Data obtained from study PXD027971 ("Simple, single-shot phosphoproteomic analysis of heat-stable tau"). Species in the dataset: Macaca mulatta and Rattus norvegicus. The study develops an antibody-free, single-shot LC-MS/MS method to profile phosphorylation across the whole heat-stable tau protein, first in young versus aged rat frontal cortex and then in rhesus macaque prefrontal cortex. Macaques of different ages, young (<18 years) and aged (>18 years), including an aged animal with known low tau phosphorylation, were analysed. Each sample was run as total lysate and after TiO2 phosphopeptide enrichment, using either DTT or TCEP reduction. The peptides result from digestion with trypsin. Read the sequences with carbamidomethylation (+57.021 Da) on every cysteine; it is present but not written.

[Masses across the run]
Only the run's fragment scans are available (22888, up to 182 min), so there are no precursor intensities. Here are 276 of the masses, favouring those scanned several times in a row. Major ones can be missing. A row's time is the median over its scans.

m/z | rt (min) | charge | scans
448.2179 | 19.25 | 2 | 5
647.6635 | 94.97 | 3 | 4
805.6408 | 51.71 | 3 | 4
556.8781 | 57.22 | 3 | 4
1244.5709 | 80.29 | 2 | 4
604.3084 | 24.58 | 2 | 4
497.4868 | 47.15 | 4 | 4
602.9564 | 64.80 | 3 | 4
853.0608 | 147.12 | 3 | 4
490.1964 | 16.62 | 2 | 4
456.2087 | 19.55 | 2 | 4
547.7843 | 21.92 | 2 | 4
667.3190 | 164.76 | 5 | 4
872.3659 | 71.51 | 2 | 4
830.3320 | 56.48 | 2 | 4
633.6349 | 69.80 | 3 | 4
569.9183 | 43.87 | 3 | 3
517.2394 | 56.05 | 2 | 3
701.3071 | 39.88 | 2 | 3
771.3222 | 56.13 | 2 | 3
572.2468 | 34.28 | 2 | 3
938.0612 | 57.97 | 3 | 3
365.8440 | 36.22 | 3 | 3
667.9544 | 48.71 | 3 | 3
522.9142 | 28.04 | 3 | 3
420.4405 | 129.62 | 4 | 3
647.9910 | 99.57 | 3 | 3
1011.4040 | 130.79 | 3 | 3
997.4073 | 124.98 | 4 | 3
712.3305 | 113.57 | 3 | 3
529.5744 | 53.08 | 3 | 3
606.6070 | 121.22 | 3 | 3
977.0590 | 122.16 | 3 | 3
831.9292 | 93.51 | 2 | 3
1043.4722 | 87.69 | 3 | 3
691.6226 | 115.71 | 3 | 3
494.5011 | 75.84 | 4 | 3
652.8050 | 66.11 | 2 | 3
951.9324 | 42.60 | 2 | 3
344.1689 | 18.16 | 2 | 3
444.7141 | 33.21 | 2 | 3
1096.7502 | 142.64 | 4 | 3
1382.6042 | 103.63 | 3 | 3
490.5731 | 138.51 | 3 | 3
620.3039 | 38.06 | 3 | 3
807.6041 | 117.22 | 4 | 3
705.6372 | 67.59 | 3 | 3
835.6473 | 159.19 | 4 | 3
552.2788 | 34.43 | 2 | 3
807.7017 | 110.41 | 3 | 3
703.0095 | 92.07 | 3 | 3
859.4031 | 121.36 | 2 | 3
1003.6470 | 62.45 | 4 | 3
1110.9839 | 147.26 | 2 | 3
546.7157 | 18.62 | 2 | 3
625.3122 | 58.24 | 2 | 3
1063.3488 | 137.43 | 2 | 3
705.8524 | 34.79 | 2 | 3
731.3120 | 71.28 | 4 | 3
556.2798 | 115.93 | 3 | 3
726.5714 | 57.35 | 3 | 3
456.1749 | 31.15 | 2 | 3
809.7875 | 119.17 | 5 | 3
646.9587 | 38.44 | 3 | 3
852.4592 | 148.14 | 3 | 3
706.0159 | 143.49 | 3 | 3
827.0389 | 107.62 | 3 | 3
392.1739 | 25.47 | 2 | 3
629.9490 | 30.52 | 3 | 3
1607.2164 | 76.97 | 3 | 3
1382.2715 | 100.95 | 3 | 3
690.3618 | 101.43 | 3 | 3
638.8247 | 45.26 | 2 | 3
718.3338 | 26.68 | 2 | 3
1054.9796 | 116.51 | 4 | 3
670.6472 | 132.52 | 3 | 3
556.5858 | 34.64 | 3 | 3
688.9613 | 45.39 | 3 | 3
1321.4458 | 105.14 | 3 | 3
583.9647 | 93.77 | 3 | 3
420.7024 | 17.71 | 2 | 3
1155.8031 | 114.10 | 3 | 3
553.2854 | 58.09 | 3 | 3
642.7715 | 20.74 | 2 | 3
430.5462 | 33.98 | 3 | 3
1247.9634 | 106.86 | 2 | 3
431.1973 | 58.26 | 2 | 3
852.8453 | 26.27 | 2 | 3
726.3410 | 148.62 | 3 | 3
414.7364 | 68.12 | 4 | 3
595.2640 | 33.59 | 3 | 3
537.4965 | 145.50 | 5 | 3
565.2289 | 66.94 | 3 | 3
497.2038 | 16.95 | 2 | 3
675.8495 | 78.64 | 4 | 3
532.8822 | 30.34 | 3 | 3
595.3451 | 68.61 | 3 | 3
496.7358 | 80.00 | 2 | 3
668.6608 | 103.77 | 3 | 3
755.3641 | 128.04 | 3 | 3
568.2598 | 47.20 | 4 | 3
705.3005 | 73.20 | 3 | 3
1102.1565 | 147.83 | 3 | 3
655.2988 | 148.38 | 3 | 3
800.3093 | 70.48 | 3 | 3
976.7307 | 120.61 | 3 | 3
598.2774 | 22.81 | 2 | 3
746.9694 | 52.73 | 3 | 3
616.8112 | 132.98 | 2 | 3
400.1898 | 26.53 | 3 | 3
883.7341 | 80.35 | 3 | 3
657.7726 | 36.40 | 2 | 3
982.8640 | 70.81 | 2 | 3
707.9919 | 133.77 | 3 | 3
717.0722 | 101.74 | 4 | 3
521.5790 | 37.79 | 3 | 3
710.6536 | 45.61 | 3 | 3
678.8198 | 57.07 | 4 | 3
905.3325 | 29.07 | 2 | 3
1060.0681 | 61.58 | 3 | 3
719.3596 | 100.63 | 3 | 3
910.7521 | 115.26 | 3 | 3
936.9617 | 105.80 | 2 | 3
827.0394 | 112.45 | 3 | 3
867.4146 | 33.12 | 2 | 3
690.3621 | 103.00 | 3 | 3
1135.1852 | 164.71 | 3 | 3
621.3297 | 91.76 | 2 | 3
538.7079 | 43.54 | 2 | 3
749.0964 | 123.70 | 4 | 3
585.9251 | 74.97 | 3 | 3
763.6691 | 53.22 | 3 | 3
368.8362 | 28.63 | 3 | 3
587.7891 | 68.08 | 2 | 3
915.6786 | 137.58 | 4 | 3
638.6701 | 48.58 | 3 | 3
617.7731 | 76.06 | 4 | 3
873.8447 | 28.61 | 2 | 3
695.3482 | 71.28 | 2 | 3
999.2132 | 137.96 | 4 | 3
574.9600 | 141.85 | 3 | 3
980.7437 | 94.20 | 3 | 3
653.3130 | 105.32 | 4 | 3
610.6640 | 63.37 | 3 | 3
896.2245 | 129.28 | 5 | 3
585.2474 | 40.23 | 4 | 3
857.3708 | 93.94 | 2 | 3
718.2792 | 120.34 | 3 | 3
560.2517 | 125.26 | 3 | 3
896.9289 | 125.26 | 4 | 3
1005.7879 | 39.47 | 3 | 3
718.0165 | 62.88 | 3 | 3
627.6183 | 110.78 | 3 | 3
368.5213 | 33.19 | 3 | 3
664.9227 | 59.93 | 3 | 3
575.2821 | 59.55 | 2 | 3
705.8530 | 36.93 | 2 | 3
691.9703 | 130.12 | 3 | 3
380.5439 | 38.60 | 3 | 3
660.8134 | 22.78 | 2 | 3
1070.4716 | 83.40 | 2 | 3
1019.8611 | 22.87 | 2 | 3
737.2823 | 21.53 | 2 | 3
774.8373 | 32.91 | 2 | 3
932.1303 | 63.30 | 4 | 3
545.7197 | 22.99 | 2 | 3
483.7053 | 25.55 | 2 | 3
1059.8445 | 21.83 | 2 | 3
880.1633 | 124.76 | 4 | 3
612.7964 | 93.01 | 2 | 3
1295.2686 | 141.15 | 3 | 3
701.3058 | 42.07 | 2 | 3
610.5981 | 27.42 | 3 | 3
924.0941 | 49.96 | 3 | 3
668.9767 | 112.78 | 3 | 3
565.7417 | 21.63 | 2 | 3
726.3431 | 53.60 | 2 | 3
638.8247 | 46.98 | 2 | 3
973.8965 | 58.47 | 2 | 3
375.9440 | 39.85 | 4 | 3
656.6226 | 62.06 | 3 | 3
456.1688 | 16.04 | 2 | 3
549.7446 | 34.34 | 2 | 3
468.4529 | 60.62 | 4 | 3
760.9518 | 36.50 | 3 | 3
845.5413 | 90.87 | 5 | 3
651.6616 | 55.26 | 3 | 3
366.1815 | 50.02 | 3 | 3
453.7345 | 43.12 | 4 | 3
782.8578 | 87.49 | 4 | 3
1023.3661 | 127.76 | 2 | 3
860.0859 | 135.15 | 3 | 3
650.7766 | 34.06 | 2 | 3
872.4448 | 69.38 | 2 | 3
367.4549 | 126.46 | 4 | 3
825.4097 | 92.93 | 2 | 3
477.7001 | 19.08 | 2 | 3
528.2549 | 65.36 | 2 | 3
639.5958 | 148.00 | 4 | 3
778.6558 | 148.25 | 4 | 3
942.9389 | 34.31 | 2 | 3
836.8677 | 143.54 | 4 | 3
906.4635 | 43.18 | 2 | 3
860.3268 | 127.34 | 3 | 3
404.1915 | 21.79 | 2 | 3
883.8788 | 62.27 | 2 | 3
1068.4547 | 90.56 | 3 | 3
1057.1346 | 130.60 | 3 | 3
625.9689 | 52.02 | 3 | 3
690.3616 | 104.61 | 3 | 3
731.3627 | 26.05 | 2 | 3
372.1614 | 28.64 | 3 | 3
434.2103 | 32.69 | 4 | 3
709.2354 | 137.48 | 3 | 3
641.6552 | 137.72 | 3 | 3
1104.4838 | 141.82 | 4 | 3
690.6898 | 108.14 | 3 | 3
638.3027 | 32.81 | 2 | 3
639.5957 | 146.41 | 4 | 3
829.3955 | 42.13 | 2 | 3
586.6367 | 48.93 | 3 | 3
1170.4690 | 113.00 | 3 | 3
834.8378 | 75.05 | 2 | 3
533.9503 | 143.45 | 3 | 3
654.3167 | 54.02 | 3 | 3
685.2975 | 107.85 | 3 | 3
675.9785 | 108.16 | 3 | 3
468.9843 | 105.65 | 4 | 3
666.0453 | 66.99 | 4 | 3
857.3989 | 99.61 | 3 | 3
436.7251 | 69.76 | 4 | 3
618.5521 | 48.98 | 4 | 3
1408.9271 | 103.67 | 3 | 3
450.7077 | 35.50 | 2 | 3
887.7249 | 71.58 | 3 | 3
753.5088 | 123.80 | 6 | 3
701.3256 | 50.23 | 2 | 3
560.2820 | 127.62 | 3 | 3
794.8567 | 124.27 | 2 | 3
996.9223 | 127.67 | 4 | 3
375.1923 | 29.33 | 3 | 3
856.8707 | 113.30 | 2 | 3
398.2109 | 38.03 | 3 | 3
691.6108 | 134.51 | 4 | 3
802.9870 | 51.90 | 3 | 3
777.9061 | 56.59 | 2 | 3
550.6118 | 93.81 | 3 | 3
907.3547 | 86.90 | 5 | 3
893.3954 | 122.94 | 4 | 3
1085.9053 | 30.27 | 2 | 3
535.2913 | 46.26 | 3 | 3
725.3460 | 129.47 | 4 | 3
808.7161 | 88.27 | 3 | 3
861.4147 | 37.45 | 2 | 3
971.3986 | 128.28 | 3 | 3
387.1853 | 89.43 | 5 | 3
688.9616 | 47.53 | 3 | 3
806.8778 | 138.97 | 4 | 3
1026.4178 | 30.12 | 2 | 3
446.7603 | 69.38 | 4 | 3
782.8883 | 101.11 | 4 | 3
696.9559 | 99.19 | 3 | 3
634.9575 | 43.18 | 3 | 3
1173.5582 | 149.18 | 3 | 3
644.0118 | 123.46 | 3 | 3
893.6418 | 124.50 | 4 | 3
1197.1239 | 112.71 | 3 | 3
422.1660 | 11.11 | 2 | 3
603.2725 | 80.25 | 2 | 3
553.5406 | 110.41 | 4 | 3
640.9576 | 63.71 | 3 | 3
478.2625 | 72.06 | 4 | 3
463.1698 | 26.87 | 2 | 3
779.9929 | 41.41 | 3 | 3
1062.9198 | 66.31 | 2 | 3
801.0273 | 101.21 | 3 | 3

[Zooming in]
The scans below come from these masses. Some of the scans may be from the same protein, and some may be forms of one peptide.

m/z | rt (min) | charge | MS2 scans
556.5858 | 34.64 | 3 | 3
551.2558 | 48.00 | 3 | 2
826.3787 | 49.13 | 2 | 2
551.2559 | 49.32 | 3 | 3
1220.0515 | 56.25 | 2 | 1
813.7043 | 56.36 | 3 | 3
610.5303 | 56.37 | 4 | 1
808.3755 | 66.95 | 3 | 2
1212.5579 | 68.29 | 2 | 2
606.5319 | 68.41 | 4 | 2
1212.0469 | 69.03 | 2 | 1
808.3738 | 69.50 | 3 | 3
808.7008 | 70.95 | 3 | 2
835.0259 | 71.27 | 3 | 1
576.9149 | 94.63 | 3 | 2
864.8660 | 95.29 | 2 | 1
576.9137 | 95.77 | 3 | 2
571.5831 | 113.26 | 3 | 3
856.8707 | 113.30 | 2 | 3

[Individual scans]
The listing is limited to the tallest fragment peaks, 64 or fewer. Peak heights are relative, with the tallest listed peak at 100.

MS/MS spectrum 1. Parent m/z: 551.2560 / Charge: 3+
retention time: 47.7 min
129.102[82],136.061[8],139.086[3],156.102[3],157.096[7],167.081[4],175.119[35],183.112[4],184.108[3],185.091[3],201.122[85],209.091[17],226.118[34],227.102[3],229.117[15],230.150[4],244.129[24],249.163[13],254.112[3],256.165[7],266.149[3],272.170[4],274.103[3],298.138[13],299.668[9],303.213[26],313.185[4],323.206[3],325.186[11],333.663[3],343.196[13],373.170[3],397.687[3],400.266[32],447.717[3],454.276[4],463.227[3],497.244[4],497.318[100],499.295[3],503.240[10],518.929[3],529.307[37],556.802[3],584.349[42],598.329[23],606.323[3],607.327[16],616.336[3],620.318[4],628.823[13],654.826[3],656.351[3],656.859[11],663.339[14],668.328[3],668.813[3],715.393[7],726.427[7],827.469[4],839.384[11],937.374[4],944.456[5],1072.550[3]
Interpretation: DIS[+79.9663]PSKDNMSPPKR
How sure: 99%
Protein: CRACD like (Cracdl, A0A8I6AQQ3, Rattus norvegicus)
Fragment assignments:
| m/z | ion |
|---|---|
| 175.119 | y1 |
| 303.213 | y2 |
| 400.266 | y3 |
| 497.318 | y4 |
| 249.163 | y4²⁺ |
| 584.349 | y5 |
| 715.393 | y6 |
| 944.456 | y8 |
| 1072.550 | y9 |
| 628.823 | y11²⁺ |
| 229.117 | b2 |
| 937.374 | b8 |
| 663.339 | y12-H3PO4²⁺ |
| 298.138 | b3-H3PO4 |
| 839.384 | b8-H3PO4 |
| 201.122 | a2 |
| 157.096 | PS-CO internal |
| 167.081 | PS-H2O internal |
| 185.091 | PS internal |
| 244.129 | KD internal |
| 313.185 | PSK internal |
| 323.206 | PPK internal |

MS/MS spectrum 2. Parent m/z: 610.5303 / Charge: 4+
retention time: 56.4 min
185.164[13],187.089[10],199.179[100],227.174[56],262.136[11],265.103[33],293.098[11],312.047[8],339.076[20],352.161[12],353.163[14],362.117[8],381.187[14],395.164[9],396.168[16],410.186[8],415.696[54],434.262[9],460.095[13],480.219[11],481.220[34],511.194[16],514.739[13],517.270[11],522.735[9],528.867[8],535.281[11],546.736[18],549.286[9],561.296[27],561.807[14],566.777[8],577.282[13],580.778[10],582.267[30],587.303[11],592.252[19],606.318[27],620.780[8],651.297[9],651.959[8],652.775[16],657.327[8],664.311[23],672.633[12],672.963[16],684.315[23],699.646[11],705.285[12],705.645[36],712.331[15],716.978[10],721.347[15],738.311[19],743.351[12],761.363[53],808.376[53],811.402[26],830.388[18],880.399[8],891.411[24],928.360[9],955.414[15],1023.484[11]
Interpretation: ILVSSSRPQS[+79.9663]PDHM[+15.9949]SDASVSSR
How sure: 50%
Not ruled out: ILVS[+79.9663]SSRPQSPDHM[+15.9949]SDASVSSR, 15%; ILVSS[+79.9663]SRPQSPDHM[+15.9949]SDASVSSR, 10%; ILVSSS[+79.9663]RPQSPDHM[+15.9949]SDASVSSR, 10%
Same sequence; the site is what is uncertain.
Protein: CRACD like (Cracdl, A0A8I6AQQ3, Rattus norvegicus)
Fragment assignments, taking the likeliest candidate:
| m/z | ion |
|---|---|
| 535.281 | y5 |
| 606.318 | y6 |
| 721.347 | y7 |
| 808.376 | y8 |
| 955.414 | y9 |
| 546.736 | y10²⁺ |
| 652.775 | y12²⁺ |
| 705.285 | y19³⁺ |
| 738.311 | y20³⁺ |
| 227.174 | b2 |
| 517.270 | y5-H2O |
| 891.411 | y9-CH4SO |
| 514.739 | y10-CH4SO²⁺ |
| 620.780 | y12-CH4SO²⁺ |
| 199.179 | a2 |

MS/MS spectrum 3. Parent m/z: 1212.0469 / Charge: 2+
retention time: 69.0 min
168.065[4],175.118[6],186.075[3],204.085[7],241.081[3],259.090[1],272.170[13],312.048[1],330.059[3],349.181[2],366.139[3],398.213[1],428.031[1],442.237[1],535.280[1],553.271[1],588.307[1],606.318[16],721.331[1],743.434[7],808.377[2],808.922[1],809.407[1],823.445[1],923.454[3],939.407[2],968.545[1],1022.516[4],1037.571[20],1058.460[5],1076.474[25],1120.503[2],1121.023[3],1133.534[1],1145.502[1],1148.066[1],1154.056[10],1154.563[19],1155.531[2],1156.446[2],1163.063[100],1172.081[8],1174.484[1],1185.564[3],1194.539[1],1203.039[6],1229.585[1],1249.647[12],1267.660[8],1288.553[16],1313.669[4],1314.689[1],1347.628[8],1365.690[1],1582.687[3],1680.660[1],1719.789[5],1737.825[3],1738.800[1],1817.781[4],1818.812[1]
Interpretation: ILVSSSRPQS[+79.9663]PDHMSDASVSSR
How sure: 90%
Protein: CRACD like (Cracdl, A0A8I6AQQ3, Rattus norvegicus)
Fragment assignments:
| m/z | ion |
|---|---|
| 175.118 | y1 |
| 349.181 | y3 |
| 535.280 | y5 |
| 606.318 | y6 |
| 808.377 | y8 |
| 939.407 | y9 |
| 1076.474 | y10 |
| 1288.553 | y12 |
| 1680.660 | y15 |
| 743.434 | b7 |
| 968.545 | b9 |
| 1347.628 | b12 |
| 1817.781 | b16 |
| 588.307 | y6-H2O |
| 1058.460 | y10-H2O |
| 1174.484 | y11-NH3 |
| 1582.687 | y15-H3PO4 |
| 1037.571 | b10-H3PO4 |
| 1249.647 | b12-H3PO4 |
| 1719.789 | b16-H3PO4 |
| 1163.063 | precursor-H3PO4²⁺ |
| 1203.039 | precursor-H2O²⁺ |

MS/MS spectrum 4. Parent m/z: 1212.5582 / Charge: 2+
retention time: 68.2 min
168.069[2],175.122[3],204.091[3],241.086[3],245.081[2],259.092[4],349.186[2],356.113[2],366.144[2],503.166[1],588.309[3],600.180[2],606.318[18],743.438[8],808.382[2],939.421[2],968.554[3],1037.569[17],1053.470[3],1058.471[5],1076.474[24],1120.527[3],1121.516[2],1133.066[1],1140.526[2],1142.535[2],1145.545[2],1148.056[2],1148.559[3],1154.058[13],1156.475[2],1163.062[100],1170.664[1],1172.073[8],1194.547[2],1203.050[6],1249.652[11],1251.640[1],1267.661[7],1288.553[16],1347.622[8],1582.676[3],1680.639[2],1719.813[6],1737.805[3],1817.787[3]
Interpretation: ILVSSSRPQS[+79.9663]PDHMSDASVSSR as its M+1 isotope
How sure: 90%
Protein: CRACD like (Cracdl, A0A8I6AQQ3, Rattus norvegicus)
Fragment assignments:
| m/z | ion |
|---|---|
| 175.122 | y1 |
| 349.186 | y3 |
| 606.318 | y6 |
| 808.382 | y8 |
| 939.421 | y9 |
| 1076.474 | y10 |
| 1288.553 | y12 |
| 1680.639 | y15 |
| 743.438 | b7 |
| 968.554 | b9 |
| 1347.622 | b12 |
| 1817.787 | b16 |
| 588.309 | y6-H2O |
| 1058.471 | y10-H2O |
| 1582.676 | y15-H3PO4 |
| 1037.569 | b10-H3PO4 |
| 1249.652 | b12-H3PO4 |
| 1719.813 | b16-H3PO4 |
| 1163.062 | precursor-H3PO4²⁺ |
| 1203.050 | precursor-H2O²⁺ |

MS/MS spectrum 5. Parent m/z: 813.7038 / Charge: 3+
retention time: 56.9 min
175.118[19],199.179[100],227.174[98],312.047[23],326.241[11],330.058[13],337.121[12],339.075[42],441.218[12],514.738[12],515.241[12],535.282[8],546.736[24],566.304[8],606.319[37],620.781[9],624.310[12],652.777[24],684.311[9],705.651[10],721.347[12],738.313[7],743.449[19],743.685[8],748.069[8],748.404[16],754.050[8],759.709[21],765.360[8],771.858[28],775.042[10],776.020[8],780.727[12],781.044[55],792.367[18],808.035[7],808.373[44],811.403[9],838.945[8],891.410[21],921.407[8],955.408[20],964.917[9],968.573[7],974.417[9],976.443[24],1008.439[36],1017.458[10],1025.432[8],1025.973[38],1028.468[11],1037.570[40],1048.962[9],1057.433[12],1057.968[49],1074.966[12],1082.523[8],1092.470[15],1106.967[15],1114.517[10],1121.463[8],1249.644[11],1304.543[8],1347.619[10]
Relative to scan 3, the neutral mass is about 16.01 Da heavier. Shared peaks include scan 3's b7, b12, y1, y5, y6 and y8. Shifted by that mass: that scan's y9 to 955.408, y10 to 1092.470, y12 to 1304.543.
Interpretation: ILVSSSRPQS[+79.9663]PDHM[+15.9949]SDASVSSR
How sure: 90%
Not ruled out: ILVSSS[+79.9663]RPQSPDHM[+15.9949]SDASVSSR, 5%
Same sequence; the site is what is uncertain.
Protein: CRACD like (Cracdl, A0A8I6AQQ3, Rattus norvegicus)
Fragment assignments, taking the likeliest candidate:
| m/z | ion |
|---|---|
| 175.118 | y1 |
| 535.282 | y5 |
| 606.319 | y6 |
| 721.347 | y7 |
| 808.373 | y8 |
| 955.408 | y9 |
| 1092.470 | y10 |
| 546.736 | y10²⁺ |
| 1304.543 | y12 |
| 652.777 | y12²⁺ |
| 1057.433 | y19²⁺ |
| 1106.967 | y20²⁺ |
| 738.313 | y20³⁺ |
| 227.174 | b2 |
| 326.241 | b3 |
| 743.449 | b7 |
| 1347.619 | b12 |
| 891.410 | y9-CH4SO |
| 1028.468 | y10-CH4SO |
| 514.738 | y10-CH4SO²⁺ |
| 620.781 | y12-CH4SO²⁺ |
| 921.407 | y17-H3PO4²⁺ |
| 964.917 | y18-H3PO4²⁺ |
| 1008.439 | y19-H3PO4²⁺ |
| 1025.432 | y19-CH4SO²⁺ |
| 1057.968 | y20-H3PO4²⁺ |
| 1074.966 | y20-CH4SO²⁺ |
| 1114.517 | y21-H3PO4²⁺ |
| 1037.570 | b10-H3PO4 |
| 1249.644 | b12-H3PO4 |
| 199.179 | a2 |
| 781.044 | precursor-H3PO4³⁺ |
| 792.367 | precursor-CH4SO³⁺ |
| 808.035 | precursor-NH3³⁺ |
| 515.241 | y10-CH4SO²⁺ iso1 |

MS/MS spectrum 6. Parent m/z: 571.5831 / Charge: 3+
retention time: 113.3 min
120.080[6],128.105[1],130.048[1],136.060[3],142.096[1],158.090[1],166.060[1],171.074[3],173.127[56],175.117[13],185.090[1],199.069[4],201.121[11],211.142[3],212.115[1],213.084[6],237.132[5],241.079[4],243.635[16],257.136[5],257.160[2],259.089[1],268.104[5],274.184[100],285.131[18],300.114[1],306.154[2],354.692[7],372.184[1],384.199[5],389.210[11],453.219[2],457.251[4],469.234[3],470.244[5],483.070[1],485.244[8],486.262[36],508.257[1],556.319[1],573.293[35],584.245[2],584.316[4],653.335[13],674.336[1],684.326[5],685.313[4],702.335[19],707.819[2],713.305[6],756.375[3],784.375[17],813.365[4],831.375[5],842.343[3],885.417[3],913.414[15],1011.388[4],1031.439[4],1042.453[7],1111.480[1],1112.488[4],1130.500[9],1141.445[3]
Interpretation: SLFHVS[+79.9663]MEESPDVR
How sure: 99%
Protein: CRACD like (Cracdl, A0A8I6AQQ3, Rattus norvegicus)
Fragment assignments:
| m/z | ion |
|---|---|
| 175.117 | y1 |
| 274.184 | y2 |
| 389.210 | y3 |
| 486.262 | y4 |
| 243.635 | y4²⁺ |
| 573.293 | y5 |
| 702.335 | y6 |
| 831.375 | y7 |
| 201.121 | b2 |
| 485.244 | b4 |
| 584.316 | b5 |
| 1011.388 | b8 |
| 158.090 | y1-NH3 |
| 257.160 | y2-NH3 |
| 372.184 | y3-NH3 |
| 469.234 | y4-NH3 |
| 684.326 | y6-H2O |
| 685.313 | y6-NH3 |
| 813.365 | y7-H2O |
| 1031.439 | y9-H3PO4 |
| 1130.500 | y10-H3PO4 |
| 707.819 | y12-H3PO4²⁺ |
| 653.335 | b6-H3PO4 |
| 784.375 | b7-H3PO4 |
| 913.414 | b8-H3PO4 |
| 1042.453 | b9-H3PO4 |
| 173.127 | a2 |
| 457.251 | a4 |
| 556.319 | a5 |
| 185.090 | SP internal |
| 213.084 | PD internal |
| 237.132 | HV internal |
| 241.079 | EE-H2O internal |
| 257.136 | FH-CO internal |
| 259.089 | EE internal |
| 285.131 | FH internal |
| 300.114 | SPD internal |
| 384.199 | FHV internal |
| 120.080 | immonium F |

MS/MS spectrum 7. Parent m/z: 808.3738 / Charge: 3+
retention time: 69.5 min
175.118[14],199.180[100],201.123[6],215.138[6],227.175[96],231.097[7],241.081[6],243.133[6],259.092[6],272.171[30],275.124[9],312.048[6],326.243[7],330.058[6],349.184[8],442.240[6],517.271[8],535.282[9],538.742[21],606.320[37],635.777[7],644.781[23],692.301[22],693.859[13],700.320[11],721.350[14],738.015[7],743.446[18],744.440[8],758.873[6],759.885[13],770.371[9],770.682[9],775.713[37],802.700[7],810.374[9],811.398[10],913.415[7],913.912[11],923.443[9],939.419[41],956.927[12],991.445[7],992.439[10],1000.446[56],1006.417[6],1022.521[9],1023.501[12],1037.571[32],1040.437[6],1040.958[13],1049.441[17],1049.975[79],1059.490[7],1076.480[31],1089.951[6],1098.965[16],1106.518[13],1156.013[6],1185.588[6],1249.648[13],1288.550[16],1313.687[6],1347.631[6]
Same neutral mass as scan 3, in a different charge state and at about the same time. Recurring here: that scan's b12, y1, y3, y5, y6, y9, y10 and y12.
Interpretation: ILVSSSRPQS[+79.9663]PDHMSDASVSSR
How sure: 95%
Protein: CRACD like (Cracdl, A0A8I6AQQ3, Rattus norvegicus)
Fragment assignments:
| m/z | ion |
|---|---|
| 175.118 | y1 |
| 349.184 | y3 |
| 535.282 | y5 |
| 606.320 | y6 |
| 721.350 | y7 |
| 939.419 | y9 |
| 1076.480 | y10 |
| 538.742 | y10²⁺ |
| 1288.550 | y12 |
| 644.781 | y12²⁺ |
| 1049.441 | y19²⁺ |
| 1098.965 | y20²⁺ |
| 227.175 | b2 |
| 326.243 | b3 |
| 743.446 | b7 |
| 1347.631 | b12 |
| 517.271 | y5-H2O |
| 635.777 | y12-H2O²⁺ |
| 913.415 | y17-H3PO4²⁺ |
| 956.927 | y18-H3PO4²⁺ |
| 1000.446 | y19-H3PO4²⁺ |
| 1040.437 | y19-H2O²⁺ |
| 1049.975 | y20-H3PO4²⁺ |
| 1089.951 | y20-H2O²⁺ |
| 1106.518 | y21-H3PO4²⁺ |
| 1037.571 | b10-H3PO4 |
| 1249.648 | b12-H3PO4 |
| 693.859 | b13-H3PO4²⁺ |
| 199.180 | a2 |
| 775.713 | precursor-H3PO4³⁺ |
| 802.700 | precursor-NH3³⁺ |
| 913.912 | y17-H3PO4²⁺ iso1 |

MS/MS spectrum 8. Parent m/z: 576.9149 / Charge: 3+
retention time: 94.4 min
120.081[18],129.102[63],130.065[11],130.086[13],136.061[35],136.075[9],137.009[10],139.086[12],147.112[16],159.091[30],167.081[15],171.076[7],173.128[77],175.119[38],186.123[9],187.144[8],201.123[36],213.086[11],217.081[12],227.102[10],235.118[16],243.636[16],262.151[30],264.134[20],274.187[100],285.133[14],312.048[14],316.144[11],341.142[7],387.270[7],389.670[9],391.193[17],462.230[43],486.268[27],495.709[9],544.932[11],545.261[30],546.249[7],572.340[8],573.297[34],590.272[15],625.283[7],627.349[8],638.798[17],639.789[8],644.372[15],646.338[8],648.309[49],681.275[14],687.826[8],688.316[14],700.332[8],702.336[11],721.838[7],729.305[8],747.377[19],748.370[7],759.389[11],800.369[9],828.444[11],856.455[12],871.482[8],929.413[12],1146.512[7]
Compared with scan 6, this peptide measures about 16.00 Da heavier. Recurring here: scan 6's b2, y1, y2, y4, y4²⁺, y5 and y6.
Interpretation: SLFHVS[+79.9663]M[+15.9949]EESPDVR
How sure: 95%
Protein: CRACD like (Cracdl, A0A8I6AQQ3, Rattus norvegicus)
Fragment assignments:
| m/z | ion |
|---|---|
| 175.119 | y1 |
| 274.187 | y2 |
| 486.268 | y4 |
| 243.636 | y4²⁺ |
| 573.297 | y5 |
| 702.336 | y6 |
| 201.123 | b2 |
| 1146.512 | y10-H3PO4 |
| 800.369 | b7-H3PO4 |
| 929.413 | b8-H3PO4 |
| 173.128 | a2 |
| 120.081 | immonium F |

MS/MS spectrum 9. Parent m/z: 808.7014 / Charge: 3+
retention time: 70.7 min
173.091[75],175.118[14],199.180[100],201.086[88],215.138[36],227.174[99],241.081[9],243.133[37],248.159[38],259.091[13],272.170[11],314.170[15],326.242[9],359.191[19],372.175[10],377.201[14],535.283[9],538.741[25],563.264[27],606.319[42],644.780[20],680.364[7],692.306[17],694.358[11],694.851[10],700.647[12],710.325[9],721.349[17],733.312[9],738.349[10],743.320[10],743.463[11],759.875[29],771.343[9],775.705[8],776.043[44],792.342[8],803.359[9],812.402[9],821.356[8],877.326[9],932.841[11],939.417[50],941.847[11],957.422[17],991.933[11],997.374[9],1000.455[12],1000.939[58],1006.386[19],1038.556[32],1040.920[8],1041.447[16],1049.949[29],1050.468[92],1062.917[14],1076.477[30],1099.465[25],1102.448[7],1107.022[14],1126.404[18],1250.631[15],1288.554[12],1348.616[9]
Against scan 7, the neutral mass is about 0.98 Da heavier. The peaks in common include that scan's y5, y6, y7, y9, y10, y10²⁺, y12 and y12²⁺. Shifted by that mass, divided by the ion's charge: that scan's b12 to 1348.616, y20²⁺ to 1099.465.
Interpretation: ILVS[+79.9663]SSRPQ[+0.9840]SPDHMSDASVSSR
How sure: 90%
Protein: CRACD like (Cracdl, A0A8I6AQQ3, Rattus norvegicus)
Fragment assignments:
| m/z | ion |
|---|---|
| 175.118 | y1 |
| 535.283 | y5 |
| 606.319 | y6 |
| 721.349 | y7 |
| 939.417 | y9 |
| 1076.477 | y10 |
| 538.741 | y10²⁺ |
| 1288.554 | y12 |
| 644.780 | y12²⁺ |
| 1099.465 | y20²⁺ |
| 733.312 | y20³⁺ |
| 227.174 | b2 |
| 326.242 | b3 |
| 1348.616 | b12 |
| 792.342 | y15-H2O²⁺ |
| 957.422 | y18-H2O²⁺ |
| 1000.939 | y19-H3PO4²⁺ |
| 1040.920 | y19-H2O²⁺ |
| 1050.468 | y20-H3PO4²⁺ |
| 1107.022 | y21-H3PO4²⁺ |
| 1038.556 | b10-H3PO4 |
| 1250.631 | b12-H3PO4 |
| 694.358 | b13-H3PO4²⁺ |
| 759.875 | b14-H3PO4²⁺ |
| 199.180 | a2 |
| 776.043 | precursor-H3PO4³⁺ |

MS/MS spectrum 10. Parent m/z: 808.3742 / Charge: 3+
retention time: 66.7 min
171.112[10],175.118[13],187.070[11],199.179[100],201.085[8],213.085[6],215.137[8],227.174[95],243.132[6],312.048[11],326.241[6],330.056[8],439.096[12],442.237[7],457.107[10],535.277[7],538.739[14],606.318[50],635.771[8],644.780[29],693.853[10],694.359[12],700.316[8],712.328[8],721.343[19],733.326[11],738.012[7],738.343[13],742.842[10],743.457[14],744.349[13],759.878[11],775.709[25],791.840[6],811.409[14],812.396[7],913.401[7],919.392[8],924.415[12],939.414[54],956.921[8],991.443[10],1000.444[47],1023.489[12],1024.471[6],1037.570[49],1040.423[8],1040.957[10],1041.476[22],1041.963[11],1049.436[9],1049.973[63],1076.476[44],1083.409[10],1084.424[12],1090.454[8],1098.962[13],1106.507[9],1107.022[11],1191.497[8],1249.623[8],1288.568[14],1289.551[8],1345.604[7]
Same precursor as scan 7, but 3 min earlier. The peaks in common include that scan's y6, y7, y9, y10, y10²⁺, y12²⁺, y19²⁺ and y20²⁺.
Interpretation: ILVSSSRPQS[+79.9663]PDHMSDASVSSR
How sure: 90%
Protein: CRACD like (Cracdl, A0A8I6AQQ3, Rattus norvegicus)
Fragment assignments:
| m/z | ion |
|---|---|
| 175.118 | y1 |
| 535.277 | y5 |
| 606.318 | y6 |
| 721.343 | y7 |
| 939.414 | y9 |
| 1076.476 | y10 |
| 538.739 | y10²⁺ |
| 1191.497 | y11 |
| 644.780 | y12²⁺ |
| 1049.436 | y19²⁺ |
| 1098.962 | y20²⁺ |
| 227.174 | b2 |
| 326.241 | b3 |
| 742.842 | b13²⁺ |
| 635.771 | y12-H2O²⁺ |
| 791.840 | y15-H3PO4²⁺ |
| 913.401 | y17-H3PO4²⁺ |
| 956.921 | y18-H3PO4²⁺ |
| 1000.444 | y19-H3PO4²⁺ |
| 1040.423 | y19-H2O²⁺ |
| 1049.973 | y20-H3PO4²⁺ |
| 1090.454 | y20-NH3²⁺ |
| 1106.507 | y21-H3PO4²⁺ |
| 1037.570 | b10-H3PO4 |
| 693.853 | b13-H3PO4²⁺ |
| 199.179 | a2 |
| 775.709 | precursor-H3PO4³⁺ |
| 187.070 | DA internal |
| 213.085 | PD internal |
| 694.359 | b13-H3PO4²⁺ iso1 |

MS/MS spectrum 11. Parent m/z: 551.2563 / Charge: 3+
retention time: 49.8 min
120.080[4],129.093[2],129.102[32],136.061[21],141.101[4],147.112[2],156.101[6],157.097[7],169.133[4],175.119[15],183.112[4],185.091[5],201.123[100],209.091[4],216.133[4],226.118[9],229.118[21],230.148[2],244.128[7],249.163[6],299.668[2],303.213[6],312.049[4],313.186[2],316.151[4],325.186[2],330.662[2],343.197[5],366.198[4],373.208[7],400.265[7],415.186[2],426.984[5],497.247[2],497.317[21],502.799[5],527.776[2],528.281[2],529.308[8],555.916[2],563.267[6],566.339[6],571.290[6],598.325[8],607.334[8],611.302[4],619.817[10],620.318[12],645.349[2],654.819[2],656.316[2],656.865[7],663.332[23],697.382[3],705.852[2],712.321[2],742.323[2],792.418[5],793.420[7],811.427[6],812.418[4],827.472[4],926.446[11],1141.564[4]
Same precursor as scan 1, but 2 min later. A modification may sit on another residue here, which would move the fragments between the two sites. Recurring here: that scan's b2, y1, y2, y3, y4 and y4²⁺.
Interpretation: DISPSKDNMS[+79.9663]PPKR
How sure: 99%
Protein: CRACD like (Cracdl, A0A8I6AQQ3, Rattus norvegicus)
Fragment assignments:
| m/z | ion |
|---|---|
| 175.119 | y1 |
| 303.213 | y2 |
| 400.265 | y3 |
| 497.317 | y4 |
| 249.163 | y4²⁺ |
| 712.321 | y12²⁺ |
| 229.118 | b2 |
| 316.151 | b3 |
| 566.339 | y5-H3PO4 |
| 697.382 | y6-H3PO4 |
| 811.427 | y7-H3PO4 |
| 926.446 | y8-H3PO4 |
| 527.776 | y9-H3PO4²⁺ |
| 1141.564 | y10-H3PO4 |
| 571.290 | y10-H3PO4²⁺ |
| 619.817 | y11-H3PO4²⁺ |
| 663.332 | y12-H3PO4²⁺ |
| 611.302 | b6-NH3 |
| 201.123 | a2 |
| 157.097 | SP-CO internal |
| 185.091 | SP internal |
| 216.133 | SK internal |
| 244.128 | KD internal |
| 313.186 | PSK internal |
| 620.318 | y11-H3PO4²⁺ iso1 |

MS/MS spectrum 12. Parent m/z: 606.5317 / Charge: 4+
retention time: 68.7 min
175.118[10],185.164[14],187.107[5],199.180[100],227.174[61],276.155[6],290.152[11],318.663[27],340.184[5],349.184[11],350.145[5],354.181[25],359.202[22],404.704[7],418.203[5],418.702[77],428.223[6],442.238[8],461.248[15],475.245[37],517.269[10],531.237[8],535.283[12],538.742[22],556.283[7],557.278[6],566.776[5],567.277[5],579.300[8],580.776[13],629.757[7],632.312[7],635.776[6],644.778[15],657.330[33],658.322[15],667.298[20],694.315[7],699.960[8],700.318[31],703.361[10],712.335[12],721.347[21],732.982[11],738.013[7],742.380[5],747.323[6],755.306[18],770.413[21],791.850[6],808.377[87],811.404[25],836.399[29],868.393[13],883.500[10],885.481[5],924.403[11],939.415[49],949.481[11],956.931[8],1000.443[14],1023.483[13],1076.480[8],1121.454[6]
Same neutral mass as scan 7, in a different charge state. Shared peaks include scan 7's y1, y3, y5, y7, y9, y10, y10²⁺ and y12²⁺.
Interpretation: ILVSSSRPQS[+79.9663]PDHMSDASVSSR
How sure: 85%
Not ruled out: ILVSS[+79.9663]SRPQSPDHMSDASVSSR, 5%; ILVSSS[+79.9663]RPQSPDHMSDASVSSR, 5%
Same sequence; the site is what is uncertain.
Protein: CRACD like (Cracdl, A0A8I6AQQ3, Rattus norvegicus)
Fragment assignments, taking the likeliest candidate:
| m/z | ion |
|---|---|
| 175.118 | y1 |
| 349.184 | y3 |
| 535.283 | y5 |
| 721.347 | y7 |
| 808.377 | y8 |
| 939.415 | y9 |
| 1076.480 | y10 |
| 538.742 | y10²⁺ |
| 644.778 | y12²⁺ |
| 699.960 | y19³⁺ |
| 732.982 | y20³⁺ |
| 227.174 | b2 |
| 517.269 | y5-H2O |
| 635.776 | y12-H2O²⁺ |
| 791.850 | y15-H3PO4²⁺ |
| 956.931 | y18-H3PO4²⁺ |
| 1000.443 | y19-H3PO4²⁺ |
| 199.180 | a2 |
| 187.107 | VS internal |
| 350.145 | PDH internal |
| 418.203 | SSSR internal |
| 428.223 | SSRP internal |

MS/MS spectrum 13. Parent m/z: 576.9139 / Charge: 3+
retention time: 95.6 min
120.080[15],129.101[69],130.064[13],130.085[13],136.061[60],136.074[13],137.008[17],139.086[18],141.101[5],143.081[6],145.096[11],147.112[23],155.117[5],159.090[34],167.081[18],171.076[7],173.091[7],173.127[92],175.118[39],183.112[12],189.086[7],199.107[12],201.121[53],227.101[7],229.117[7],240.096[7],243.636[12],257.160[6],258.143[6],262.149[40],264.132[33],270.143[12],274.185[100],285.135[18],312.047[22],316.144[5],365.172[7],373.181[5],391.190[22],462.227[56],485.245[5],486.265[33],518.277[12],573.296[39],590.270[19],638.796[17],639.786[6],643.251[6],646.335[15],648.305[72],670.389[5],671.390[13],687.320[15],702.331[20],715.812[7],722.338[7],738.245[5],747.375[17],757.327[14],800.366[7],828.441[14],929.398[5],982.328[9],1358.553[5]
Same precursor as scan 8. Shared peaks include that scan's b2, y1, y2, y4, y4²⁺, y5 and y6.
Interpretation: SLFHVS[+79.9663]M[+15.9949]EESPDVR
How sure: 99%
Protein: CRACD like (Cracdl, A0A8I6AQQ3, Rattus norvegicus)
Fragment assignments:
| m/z | ion |
|---|---|
| 175.118 | y1 |
| 274.185 | y2 |
| 486.265 | y4 |
| 243.636 | y4²⁺ |
| 573.296 | y5 |
| 702.331 | y6 |
| 201.121 | b2 |
| 485.245 | b4 |
| 257.160 | y2-NH3 |
| 715.812 | y12-H3PO4²⁺ |
| 183.112 | b2-H2O |
| 800.366 | b7-H3PO4 |
| 929.398 | b8-H3PO4 |
| 173.127 | a2 |
| 120.080 | immonium F |

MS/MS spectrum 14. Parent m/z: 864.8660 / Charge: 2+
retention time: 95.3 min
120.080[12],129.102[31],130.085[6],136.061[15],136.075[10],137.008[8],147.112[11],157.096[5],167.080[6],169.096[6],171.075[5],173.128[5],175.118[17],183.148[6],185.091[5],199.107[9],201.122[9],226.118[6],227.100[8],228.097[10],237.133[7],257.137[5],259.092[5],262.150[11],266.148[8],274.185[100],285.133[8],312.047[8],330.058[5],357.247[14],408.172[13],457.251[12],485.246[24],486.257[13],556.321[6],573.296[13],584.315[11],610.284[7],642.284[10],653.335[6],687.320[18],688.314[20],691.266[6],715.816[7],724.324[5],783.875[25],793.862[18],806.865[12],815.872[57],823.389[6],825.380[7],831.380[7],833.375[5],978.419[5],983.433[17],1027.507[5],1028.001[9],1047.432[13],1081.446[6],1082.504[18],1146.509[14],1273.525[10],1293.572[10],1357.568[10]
The same neutral mass as scan 13, at another charge and at about the same time. Shared peaks include scan 13's b2, b4, y1, y2 and y5.
Interpretation: SLFHVS[+79.9663]M[+15.9949]EESPDVR
How sure: 99%
Protein: CRACD like (Cracdl, A0A8I6AQQ3, Rattus norvegicus)
Fragment assignments:
| m/z | ion |
|---|---|
| 175.118 | y1 |
| 274.185 | y2 |
| 573.296 | y5 |
| 831.380 | y7 |
| 978.419 | y8 |
| 691.266 | y11²⁺ |
| 201.122 | b2 |
| 485.246 | b4 |
| 584.315 | b5 |
| 1047.432 | y9-H3PO4 |
| 1146.509 | y10-H3PO4 |
| 642.284 | y11-H3PO4²⁺ |
| 715.816 | y12-H3PO4²⁺ |
| 653.335 | b6-H3PO4 |
| 1357.568 | b12-H3PO4 |
| 173.128 | a2 |
| 457.251 | a4 |
| 556.321 | a5 |
| 815.872 | precursor-H3PO4²⁺ |
| 157.096 | SP-CO internal |
| 167.080 | SP-H2O internal |
| 185.091 | SP internal |
| 237.133 | HV internal |
| 257.137 | FH-CO internal |
| 259.092 | EE internal |
| 285.133 | FH internal |
| 120.080 | immonium F |

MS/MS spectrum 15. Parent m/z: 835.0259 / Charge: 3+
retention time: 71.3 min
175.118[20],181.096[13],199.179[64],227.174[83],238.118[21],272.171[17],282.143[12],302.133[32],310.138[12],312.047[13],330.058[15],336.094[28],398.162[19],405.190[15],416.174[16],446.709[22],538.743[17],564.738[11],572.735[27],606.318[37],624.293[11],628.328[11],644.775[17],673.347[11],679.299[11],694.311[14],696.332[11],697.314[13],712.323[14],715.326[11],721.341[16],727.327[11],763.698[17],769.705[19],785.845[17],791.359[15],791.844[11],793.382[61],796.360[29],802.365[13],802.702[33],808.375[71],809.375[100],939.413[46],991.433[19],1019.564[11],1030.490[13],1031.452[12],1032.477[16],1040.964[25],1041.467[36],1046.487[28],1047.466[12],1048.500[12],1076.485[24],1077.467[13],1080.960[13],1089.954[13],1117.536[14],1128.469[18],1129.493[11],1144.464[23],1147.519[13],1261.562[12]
Interpretation: ILVS[+79.9663]SSRPQS[+79.9663]PDHMSDASVSSR
How sure: 45%
Not ruled out: ILVSS[+79.9663]SRPQS[+79.9663]PDHMSDASVSSR, 25%; ILVSSS[+79.9663]RPQS[+79.9663]PDHMSDASVSSR, 15%
Same sequence; the site is what is uncertain.
Protein: CRACD like (Cracdl, A0A8I6AQQ3, Rattus norvegicus)
Fragment assignments, taking the likeliest candidate:
| m/z | ion |
|---|---|
| 175.118 | y1 |
| 606.318 | y6 |
| 721.341 | y7 |
| 808.375 | y8 |
| 939.413 | y9 |
| 1076.485 | y10 |
| 538.743 | y10²⁺ |
| 644.775 | y12²⁺ |
| 227.174 | b2 |
| 1048.500 | b9 |
| 791.359 | y8-NH3 |
| 679.299 | y13-H3PO4²⁺ |
| 791.844 | y15-H3PO4²⁺ |
| 1089.954 | y20-H3PO4²⁺ |
| 1030.490 | b9-H2O |
| 1117.536 | b10-H3PO4 |
| 199.179 | a2 |
| 802.365 | precursor-H3PO4³⁺ |
| 802.702 | precursor-H3PO4³⁺ iso1 |

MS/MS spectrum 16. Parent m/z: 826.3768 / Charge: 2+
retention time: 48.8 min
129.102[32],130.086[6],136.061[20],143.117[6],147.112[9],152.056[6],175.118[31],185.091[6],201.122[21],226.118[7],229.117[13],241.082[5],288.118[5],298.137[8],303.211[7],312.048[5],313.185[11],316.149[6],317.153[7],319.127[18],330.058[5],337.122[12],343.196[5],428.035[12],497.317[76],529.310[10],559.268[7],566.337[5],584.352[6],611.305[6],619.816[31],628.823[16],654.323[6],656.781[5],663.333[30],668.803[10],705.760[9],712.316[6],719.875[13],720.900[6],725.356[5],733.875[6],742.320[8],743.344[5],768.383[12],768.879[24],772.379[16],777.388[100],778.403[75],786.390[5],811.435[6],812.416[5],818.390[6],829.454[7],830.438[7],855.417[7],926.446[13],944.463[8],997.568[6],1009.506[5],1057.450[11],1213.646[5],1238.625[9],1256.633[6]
The same neutral mass as scan 1, in a different charge state. A modification may sit on another residue here, which would move the fragments between the two sites. Shared peaks include scan 1's b2, y1, y2 and y4.
Interpretation: DISPSKDNMS[+79.9663]PPKR
How sure: 95%
Protein: CRACD like (Cracdl, A0A8I6AQQ3, Rattus norvegicus)
Fragment assignments:
| m/z | ion |
|---|---|
| 175.118 | y1 |
| 303.211 | y2 |
| 497.317 | y4 |
| 668.803 | y11²⁺ |
| 712.316 | y12²⁺ |
| 229.117 | b2 |
| 316.149 | b3 |
| 566.337 | y5-H3PO4 |
| 926.446 | y8-H3PO4 |
| 1238.625 | y11-H3PO4 |
| 619.816 | y11-H3PO4²⁺ |
| 663.333 | y12-H3PO4²⁺ |
| 719.875 | y13-H3PO4²⁺ |
| 298.137 | b3-H2O |
| 611.305 | b6-NH3 |
| 1057.450 | b10-H3PO4 |
| 201.122 | a2 |
| 777.388 | precursor-H3PO4²⁺ |
| 185.091 | SP internal |
| 313.185 | PSK internal |

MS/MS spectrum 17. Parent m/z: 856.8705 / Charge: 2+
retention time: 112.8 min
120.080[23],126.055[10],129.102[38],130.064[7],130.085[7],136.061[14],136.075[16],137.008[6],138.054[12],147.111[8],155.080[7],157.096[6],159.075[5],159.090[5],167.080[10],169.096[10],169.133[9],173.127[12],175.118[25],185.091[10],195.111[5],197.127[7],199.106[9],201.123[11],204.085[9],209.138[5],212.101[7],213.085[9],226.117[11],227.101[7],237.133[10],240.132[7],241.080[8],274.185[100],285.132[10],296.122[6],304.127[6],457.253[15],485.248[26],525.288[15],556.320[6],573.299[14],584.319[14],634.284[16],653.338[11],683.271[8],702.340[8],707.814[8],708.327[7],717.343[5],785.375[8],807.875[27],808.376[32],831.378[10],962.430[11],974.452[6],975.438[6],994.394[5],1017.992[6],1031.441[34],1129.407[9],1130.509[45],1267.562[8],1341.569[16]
The same neutral mass as scan 6, at another charge and at about the same time. Shared peaks include scan 6's b2, b4, b5, y1, y2, y5, y6 and y7.
Interpretation: SLFHVS[+79.9663]MEESPDVR
How sure: 99%
Protein: CRACD like (Cracdl, A0A8I6AQQ3, Rattus norvegicus)
Fragment assignments:
| m/z | ion |
|---|---|
| 175.118 | y1 |
| 274.185 | y2 |
| 573.299 | y5 |
| 702.340 | y6 |
| 831.378 | y7 |
| 962.430 | y8 |
| 1129.407 | y9 |
| 683.271 | y11²⁺ |
| 201.123 | b2 |
| 485.248 | b4 |
| 584.319 | b5 |
| 1031.441 | y9-H3PO4 |
| 1130.509 | y10-H3PO4 |
| 1267.562 | y11-H3PO4 |
| 634.284 | y11-H3PO4²⁺ |
| 707.814 | y12-H3PO4²⁺ |
| 653.338 | b6-H3PO4 |
| 1341.569 | b12-H3PO4 |
| 173.127 | a2 |
| 457.253 | a4 |
| 556.320 | a5 |
| 807.875 | precursor-H3PO4²⁺ |
| 157.096 | SP-CO internal |
| 167.080 | SP-H2O internal |
| 185.091 | SP internal |
| 209.138 | HV-CO internal |
| 213.085 | PD internal |
| 237.133 | HV internal |
| 285.132 | FH internal |
| 120.080 | immonium F |
| 808.376 | precursor-H3PO4²⁺ iso1 |

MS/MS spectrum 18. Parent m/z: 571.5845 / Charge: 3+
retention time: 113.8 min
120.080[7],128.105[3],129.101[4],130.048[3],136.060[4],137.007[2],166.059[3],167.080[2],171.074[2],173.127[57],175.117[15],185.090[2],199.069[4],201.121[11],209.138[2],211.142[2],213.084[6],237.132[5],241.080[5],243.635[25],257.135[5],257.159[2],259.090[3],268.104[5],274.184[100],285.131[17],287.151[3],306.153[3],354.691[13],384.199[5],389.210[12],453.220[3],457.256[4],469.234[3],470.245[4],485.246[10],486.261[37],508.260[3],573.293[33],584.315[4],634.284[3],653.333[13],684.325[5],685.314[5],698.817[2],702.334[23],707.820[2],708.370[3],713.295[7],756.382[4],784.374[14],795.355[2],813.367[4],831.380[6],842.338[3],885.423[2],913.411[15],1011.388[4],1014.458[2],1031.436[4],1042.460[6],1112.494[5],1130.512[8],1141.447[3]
Same precursor as scan 6. Shared peaks include that scan's y1, y2, y3, y4, y4²⁺, y5, y6 and y7.
Interpretation: SLFHVS[+79.9663]MEESPDVR
How sure: 99%
Protein: CRACD like (Cracdl, A0A8I6AQQ3, Rattus norvegicus)
Fragment assignments:
| m/z | ion |
|---|---|
| 175.117 | y1 |
| 274.184 | y2 |
| 389.210 | y3 |
| 486.261 | y4 |
| 243.635 | y4²⁺ |
| 573.293 | y5 |
| 287.151 | y5²⁺ |
| 702.334 | y6 |
| 831.380 | y7 |
| 201.121 | b2 |
| 485.246 | b4 |
| 584.315 | b5 |
| 1011.388 | b8 |
| 257.159 | y2-NH3 |
| 469.234 | y4-NH3 |
| 684.325 | y6-H2O |
| 685.314 | y6-NH3 |
| 813.367 | y7-H2O |
| 1031.436 | y9-H3PO4 |
| 1130.512 | y10-H3PO4 |
| 634.284 | y11-H3PO4²⁺ |
| 707.820 | y12-H3PO4²⁺ |
| 653.333 | b6-H3PO4 |
| 784.374 | b7-H3PO4 |
| 913.411 | b8-H3PO4 |
| 1042.460 | b9-H3PO4 |
| 173.127 | a2 |
| 167.080 | SP-H2O internal |
| 185.090 | SP internal |
| 209.138 | HV-CO internal |
| 213.084 | PD internal |
| 237.132 | HV internal |
| 241.080 | EE-H2O internal |
| 257.135 | FH-CO internal |
| 259.090 | EE internal |
| 285.131 | FH internal |
| 384.199 | FHV internal |
| 120.080 | immonium F |

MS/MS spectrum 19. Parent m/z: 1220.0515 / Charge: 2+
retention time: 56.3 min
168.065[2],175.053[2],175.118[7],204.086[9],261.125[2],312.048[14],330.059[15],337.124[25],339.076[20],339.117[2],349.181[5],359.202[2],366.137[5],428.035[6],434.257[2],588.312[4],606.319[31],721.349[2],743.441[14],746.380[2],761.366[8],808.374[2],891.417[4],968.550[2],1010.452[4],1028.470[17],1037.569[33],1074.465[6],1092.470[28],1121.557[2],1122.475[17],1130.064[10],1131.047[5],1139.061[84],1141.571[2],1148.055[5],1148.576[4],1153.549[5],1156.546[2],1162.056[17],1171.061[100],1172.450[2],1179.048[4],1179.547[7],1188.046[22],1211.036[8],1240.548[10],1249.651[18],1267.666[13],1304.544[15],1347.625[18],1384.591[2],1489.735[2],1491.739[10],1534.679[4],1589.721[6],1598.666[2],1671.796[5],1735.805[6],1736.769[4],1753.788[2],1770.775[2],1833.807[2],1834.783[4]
Same neutral mass as scan 5, at another charge. Recurring here: that scan's b7, b12, y1, y6, y7, y8, y10 and y12.
Interpretation: ILVSSSRPQS[+79.9663]PDHM[+15.9949]SDASVSSR
How sure: 90%
Protein: CRACD like (Cracdl, A0A8I6AQQ3, Rattus norvegicus)
Fragment assignments:
| m/z | ion |
|---|---|
| 175.118 | y1 |
| 349.181 | y3 |
| 606.319 | y6 |
| 721.349 | y7 |
| 808.374 | y8 |
| 1092.470 | y10 |
| 1304.544 | y12 |
| 743.441 | b7 |
| 968.550 | b9 |
| 1347.625 | b12 |
| 1833.807 | b16 |
| 588.312 | y6-H2O |
| 891.417 | y9-CH4SO |
| 1028.470 | y10-CH4SO |
| 1074.465 | y10-H2O |
| 1240.548 | y12-CH4SO |
| 1598.666 | y15-H3PO4 |
| 1834.783 | y16-H2O |
| 1037.569 | b10-H3PO4 |
| 1249.651 | b12-H3PO4 |
| 1735.805 | b16-H3PO4 |
| 1171.061 | precursor-H3PO4²⁺ |
| 1188.046 | precursor-CH4SO²⁺ |
| 1211.036 | precursor-H2O²⁺ |

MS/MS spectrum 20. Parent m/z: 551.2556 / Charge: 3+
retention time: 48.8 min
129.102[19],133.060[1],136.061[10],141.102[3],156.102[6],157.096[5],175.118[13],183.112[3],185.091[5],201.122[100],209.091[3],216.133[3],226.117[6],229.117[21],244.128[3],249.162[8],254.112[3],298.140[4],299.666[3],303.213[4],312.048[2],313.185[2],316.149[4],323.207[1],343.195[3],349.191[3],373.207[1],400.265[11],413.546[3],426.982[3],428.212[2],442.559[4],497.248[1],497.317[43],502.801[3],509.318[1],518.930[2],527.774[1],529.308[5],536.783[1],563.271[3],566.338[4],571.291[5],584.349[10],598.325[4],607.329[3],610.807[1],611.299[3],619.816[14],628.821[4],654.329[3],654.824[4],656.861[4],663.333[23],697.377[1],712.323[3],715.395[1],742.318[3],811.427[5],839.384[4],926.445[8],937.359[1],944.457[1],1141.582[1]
The same precursor as scan 1. A modification may sit on another residue here, which would move the fragments between the two sites. The peaks in common include scan 1's y1, y2, y3, y4, y4²⁺, y5, y6 and y8.
Interpretation: DISPS[+79.9663]KDNMSPPKR
How sure: 65%
Not ruled out: DISPSKDNMS[+79.9663]PPKR, 30%
Same sequence; the site is what is uncertain.
Protein: CRACD like (Cracdl, A0A8I6AQQ3, Rattus norvegicus)
Fragment assignments, taking the likeliest candidate:
| m/z | ion |
|---|---|
| 175.118 | y1 |
| 303.213 | y2 |
| 400.265 | y3 |
| 497.317 | y4 |
| 249.162 | y4²⁺ |
| 584.349 | y5 |
| 715.395 | y6 |
| 944.457 | y8 |
| 536.783 | y9²⁺ |
| 712.323 | y12²⁺ |
| 229.117 | b2 |
| 316.149 | b3 |
| 937.359 | b8 |
| 566.338 | y5-H2O |
| 697.377 | y6-H2O |
| 349.191 | y6-H2O²⁺ |
| 811.427 | y7-H2O |
| 926.445 | y8-H2O |
| 527.774 | y9-H2O²⁺ |
| 1141.582 | y10-H3PO4 |
| 571.291 | y10-H3PO4²⁺ |
| 619.816 | y11-H3PO4²⁺ |
| 663.333 | y12-H3PO4²⁺ |
| 298.140 | b3-H2O |
| 839.384 | b8-H3PO4 |
| 201.122 | a2 |
| 157.096 | SP-CO internal |
| 185.091 | SP internal |
| 216.133 | KD-CO internal |
| 244.128 | KD internal |
| 323.207 | PPK internal |

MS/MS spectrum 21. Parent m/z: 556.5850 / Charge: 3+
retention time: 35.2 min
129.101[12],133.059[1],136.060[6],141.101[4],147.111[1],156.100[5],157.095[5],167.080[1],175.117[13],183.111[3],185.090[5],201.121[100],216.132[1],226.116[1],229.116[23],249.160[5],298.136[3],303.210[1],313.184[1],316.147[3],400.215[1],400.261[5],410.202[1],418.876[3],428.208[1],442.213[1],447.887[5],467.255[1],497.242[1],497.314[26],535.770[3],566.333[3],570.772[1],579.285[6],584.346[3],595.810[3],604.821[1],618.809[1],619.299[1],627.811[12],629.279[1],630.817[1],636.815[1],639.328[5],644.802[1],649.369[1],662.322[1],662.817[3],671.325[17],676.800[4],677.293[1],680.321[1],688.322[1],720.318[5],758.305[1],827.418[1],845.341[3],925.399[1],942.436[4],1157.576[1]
Relative to scan 11, the neutral mass is about 15.99 Da heavier. The peaks in common include that scan's b2, b3, y1, y2, y3, y4 and y4²⁺. Moved by the same mass, divided by the ion's charge: scan 11's y12²⁺ to 720.318.
Interpretation: DISPSKDNM[+15.9949]S[+79.9663]PPKR
How sure: 98%
Protein: CRACD like (Cracdl, A0A8I6AQQ3, Rattus norvegicus)
Fragment assignments:
| m/z | ion |
|---|---|
| 175.117 | y1 |
| 303.210 | y2 |
| 400.261 | y3 |
| 497.314 | y4 |
| 249.160 | y4²⁺ |
| 676.800 | y11²⁺ |
| 720.318 | y12²⁺ |
| 229.116 | b2 |
| 316.147 | b3 |
| 566.333 | y5-H3PO4 |
| 827.418 | y7-H3PO4 |
| 942.436 | y8-H3PO4 |
| 535.770 | y9-H3PO4²⁺ |
| 579.285 | y10-H3PO4²⁺ |
| 627.811 | y11-H3PO4²⁺ |
| 644.802 | y11-CH4SO²⁺ |
| 671.325 | y12-H3PO4²⁺ |
| 298.136 | b3-H2O |
| 201.121 | a2 |
| 157.095 | SP-CO internal |
| 167.080 | SP-H2O internal |
| 185.090 | SP internal |
| 216.132 | SK internal |
| 313.184 | PSK internal |
| 400.215 | SPSK internal |
| 428.208 | PSKD internal |

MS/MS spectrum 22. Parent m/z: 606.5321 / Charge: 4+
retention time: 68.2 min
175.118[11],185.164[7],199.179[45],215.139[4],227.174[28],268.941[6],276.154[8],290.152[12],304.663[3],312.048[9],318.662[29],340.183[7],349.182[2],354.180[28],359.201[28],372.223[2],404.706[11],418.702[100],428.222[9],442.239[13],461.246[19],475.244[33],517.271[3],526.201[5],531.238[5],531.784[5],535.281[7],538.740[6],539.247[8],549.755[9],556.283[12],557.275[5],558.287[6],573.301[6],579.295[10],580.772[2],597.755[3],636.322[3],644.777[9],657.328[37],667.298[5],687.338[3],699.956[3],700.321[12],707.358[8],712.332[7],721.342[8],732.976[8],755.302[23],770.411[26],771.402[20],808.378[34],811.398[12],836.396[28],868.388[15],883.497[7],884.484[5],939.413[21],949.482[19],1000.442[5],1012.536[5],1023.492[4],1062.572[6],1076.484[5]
The same neutral mass as scan 7, in a different charge state. Shared peaks include scan 7's y1, y3, y5, y7, y9, y10, y10²⁺ and y12²⁺.
Interpretation: ILVSSSRPQS[+79.9663]PDHMSDASVSSR
How sure: 80%
Not ruled out: ILVS[+79.9663]SSRPQSPDHMSDASVSSR, 10%; ILVSS[+79.9663]SRPQSPDHMSDASVSSR, 5%
Same sequence; the site is what is uncertain.
Protein: CRACD like (Cracdl, A0A8I6AQQ3, Rattus norvegicus)
Fragment assignments, taking the likeliest candidate:
| m/z | ion |
|---|---|
| 175.118 | y1 |
| 349.182 | y3 |
| 535.281 | y5 |
| 721.342 | y7 |
| 808.378 | y8 |
| 939.413 | y9 |
| 1076.484 | y10 |
| 538.740 | y10²⁺ |
| 644.777 | y12²⁺ |
| 699.956 | y19³⁺ |
| 732.976 | y20³⁺ |
| 227.174 | b2 |
| 372.223 | b7²⁺ |
| 539.247 | b14³⁺ |
| 517.271 | y5-H2O |
| 1000.442 | y19-H3PO4²⁺ |
| 199.179 | a2 |
| 428.222 | SSRP internal |

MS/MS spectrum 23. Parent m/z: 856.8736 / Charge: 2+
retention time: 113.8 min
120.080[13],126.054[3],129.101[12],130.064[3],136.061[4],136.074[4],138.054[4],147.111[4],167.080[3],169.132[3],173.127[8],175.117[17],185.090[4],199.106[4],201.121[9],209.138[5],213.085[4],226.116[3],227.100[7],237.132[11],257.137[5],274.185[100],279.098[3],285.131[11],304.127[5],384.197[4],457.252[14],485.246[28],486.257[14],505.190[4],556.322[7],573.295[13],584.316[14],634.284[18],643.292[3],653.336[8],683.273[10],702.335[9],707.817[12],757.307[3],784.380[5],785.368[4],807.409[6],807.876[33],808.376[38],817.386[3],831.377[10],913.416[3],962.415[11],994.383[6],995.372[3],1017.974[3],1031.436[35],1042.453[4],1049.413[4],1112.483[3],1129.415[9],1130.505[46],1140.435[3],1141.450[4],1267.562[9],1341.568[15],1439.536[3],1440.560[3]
Same neutral mass as scan 18, in a different charge state and at about the same time. Shared peaks include that scan's b2, b4, b5, y1, y2, y5, y6 and y7.
Interpretation: SLFHVS[+79.9663]MEESPDVR
How sure: 99%
Protein: CRACD like (Cracdl, A0A8I6AQQ3, Rattus norvegicus)
Fragment assignments:
| m/z | ion |
|---|---|
| 175.117 | y1 |
| 274.185 | y2 |
| 573.295 | y5 |
| 702.335 | y6 |
| 831.377 | y7 |
| 962.415 | y8 |
| 1129.415 | y9 |
| 683.273 | y11²⁺ |
| 201.121 | b2 |
| 485.246 | b4 |
| 584.316 | b5 |
| 1140.435 | b9 |
| 1439.536 | b12 |
| 1031.436 | y9-H3PO4 |
| 1130.505 | y10-H3PO4 |
| 1267.562 | y11-H3PO4 |
| 634.284 | y11-H3PO4²⁺ |
| 707.817 | y12-H3PO4²⁺ |
| 653.336 | b6-H3PO4 |
| 784.380 | b7-H3PO4 |
| 913.416 | b8-H3PO4 |
| 1042.453 | b9-H3PO4 |
| 1341.568 | b12-H3PO4 |
| 173.127 | a2 |
| 457.252 | a4 |
| 556.322 | a5 |
| 807.876 | precursor-H3PO4²⁺ |
| 167.080 | SP-H2O internal |
| 185.090 | SP internal |
| 209.138 | HV-CO internal |
| 213.085 | PD internal |
| 237.132 | HV internal |
| 257.137 | FH-CO internal |
| 285.131 | FH internal |
| 384.197 | FHV internal |
| 120.080 | immonium F |
| 808.376 | precursor-H3PO4²⁺ iso1 |

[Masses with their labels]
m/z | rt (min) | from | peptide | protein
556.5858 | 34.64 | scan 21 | DISPSKDNM[+15.9949]S[+79.9663]PPKR | Cracdl
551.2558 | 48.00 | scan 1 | DIS[+79.9663]PSKDNMSPPKR | Cracdl
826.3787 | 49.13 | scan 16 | DISPSKDNMS[+79.9663]PPKR | Cracdl
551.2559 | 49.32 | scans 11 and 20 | DISPSKDNMS[+79.9663]PPKR | Cracdl
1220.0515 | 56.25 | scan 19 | ILVSSSRPQS[+79.9663]PDHM[+15.9949]SDASVSSR | Cracdl
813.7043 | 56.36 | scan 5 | ILVSSSRPQS[+79.9663]PDHM[+15.9949]SDASVSSR (site uncertain) | Cracdl
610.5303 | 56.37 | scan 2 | ILVSSSRPQS[+79.9663]PDHM[+15.9949]SDASVSSR (site uncertain) | Cracdl
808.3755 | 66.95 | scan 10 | ILVSSSRPQS[+79.9663]PDHMSDASVSSR | Cracdl
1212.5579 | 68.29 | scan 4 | ILVSSSRPQS[+79.9663]PDHMSDASVSSR as its M+1 isotope | Cracdl
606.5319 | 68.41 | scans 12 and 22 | ILVSSSRPQS[+79.9663]PDHMSDASVSSR (site uncertain) | Cracdl
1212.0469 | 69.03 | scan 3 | ILVSSSRPQS[+79.9663]PDHMSDASVSSR | Cracdl
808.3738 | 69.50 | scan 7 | ILVSSSRPQS[+79.9663]PDHMSDASVSSR | Cracdl
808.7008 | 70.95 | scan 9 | ILVS[+79.9663]SSRPQ[+0.9840]SPDHMSDASVSSR | Cracdl
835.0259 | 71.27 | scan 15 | ILVS[+79.9663]SSRPQS[+79.9663]PDHMSDASVSSR (site uncertain) | Cracdl
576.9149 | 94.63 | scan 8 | SLFHVS[+79.9663]M[+15.9949]EESPDVR | Cracdl
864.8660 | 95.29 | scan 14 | SLFHVS[+79.9663]M[+15.9949]EESPDVR | Cracdl
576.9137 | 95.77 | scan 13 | SLFHVS[+79.9663]M[+15.9949]EESPDVR | Cracdl
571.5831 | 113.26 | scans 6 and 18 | SLFHVS[+79.9663]MEESPDVR | Cracdl
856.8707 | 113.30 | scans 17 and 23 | SLFHVS[+79.9663]MEESPDVR | Cracdl

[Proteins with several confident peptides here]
- Scans 1, 2, 3, 4, 5, 6, 7, 8, 9, 10, 11, 12, 13, 14, 15, 16, 17, 18, 19, 20, 21, 22 and 23: 3 peptides of CRACD like (Cracdl, A0A8I6AQQ3, Rattus norvegicus). These scans cover residues 207-228, 299-312 and 490-503 of its 1160 residues.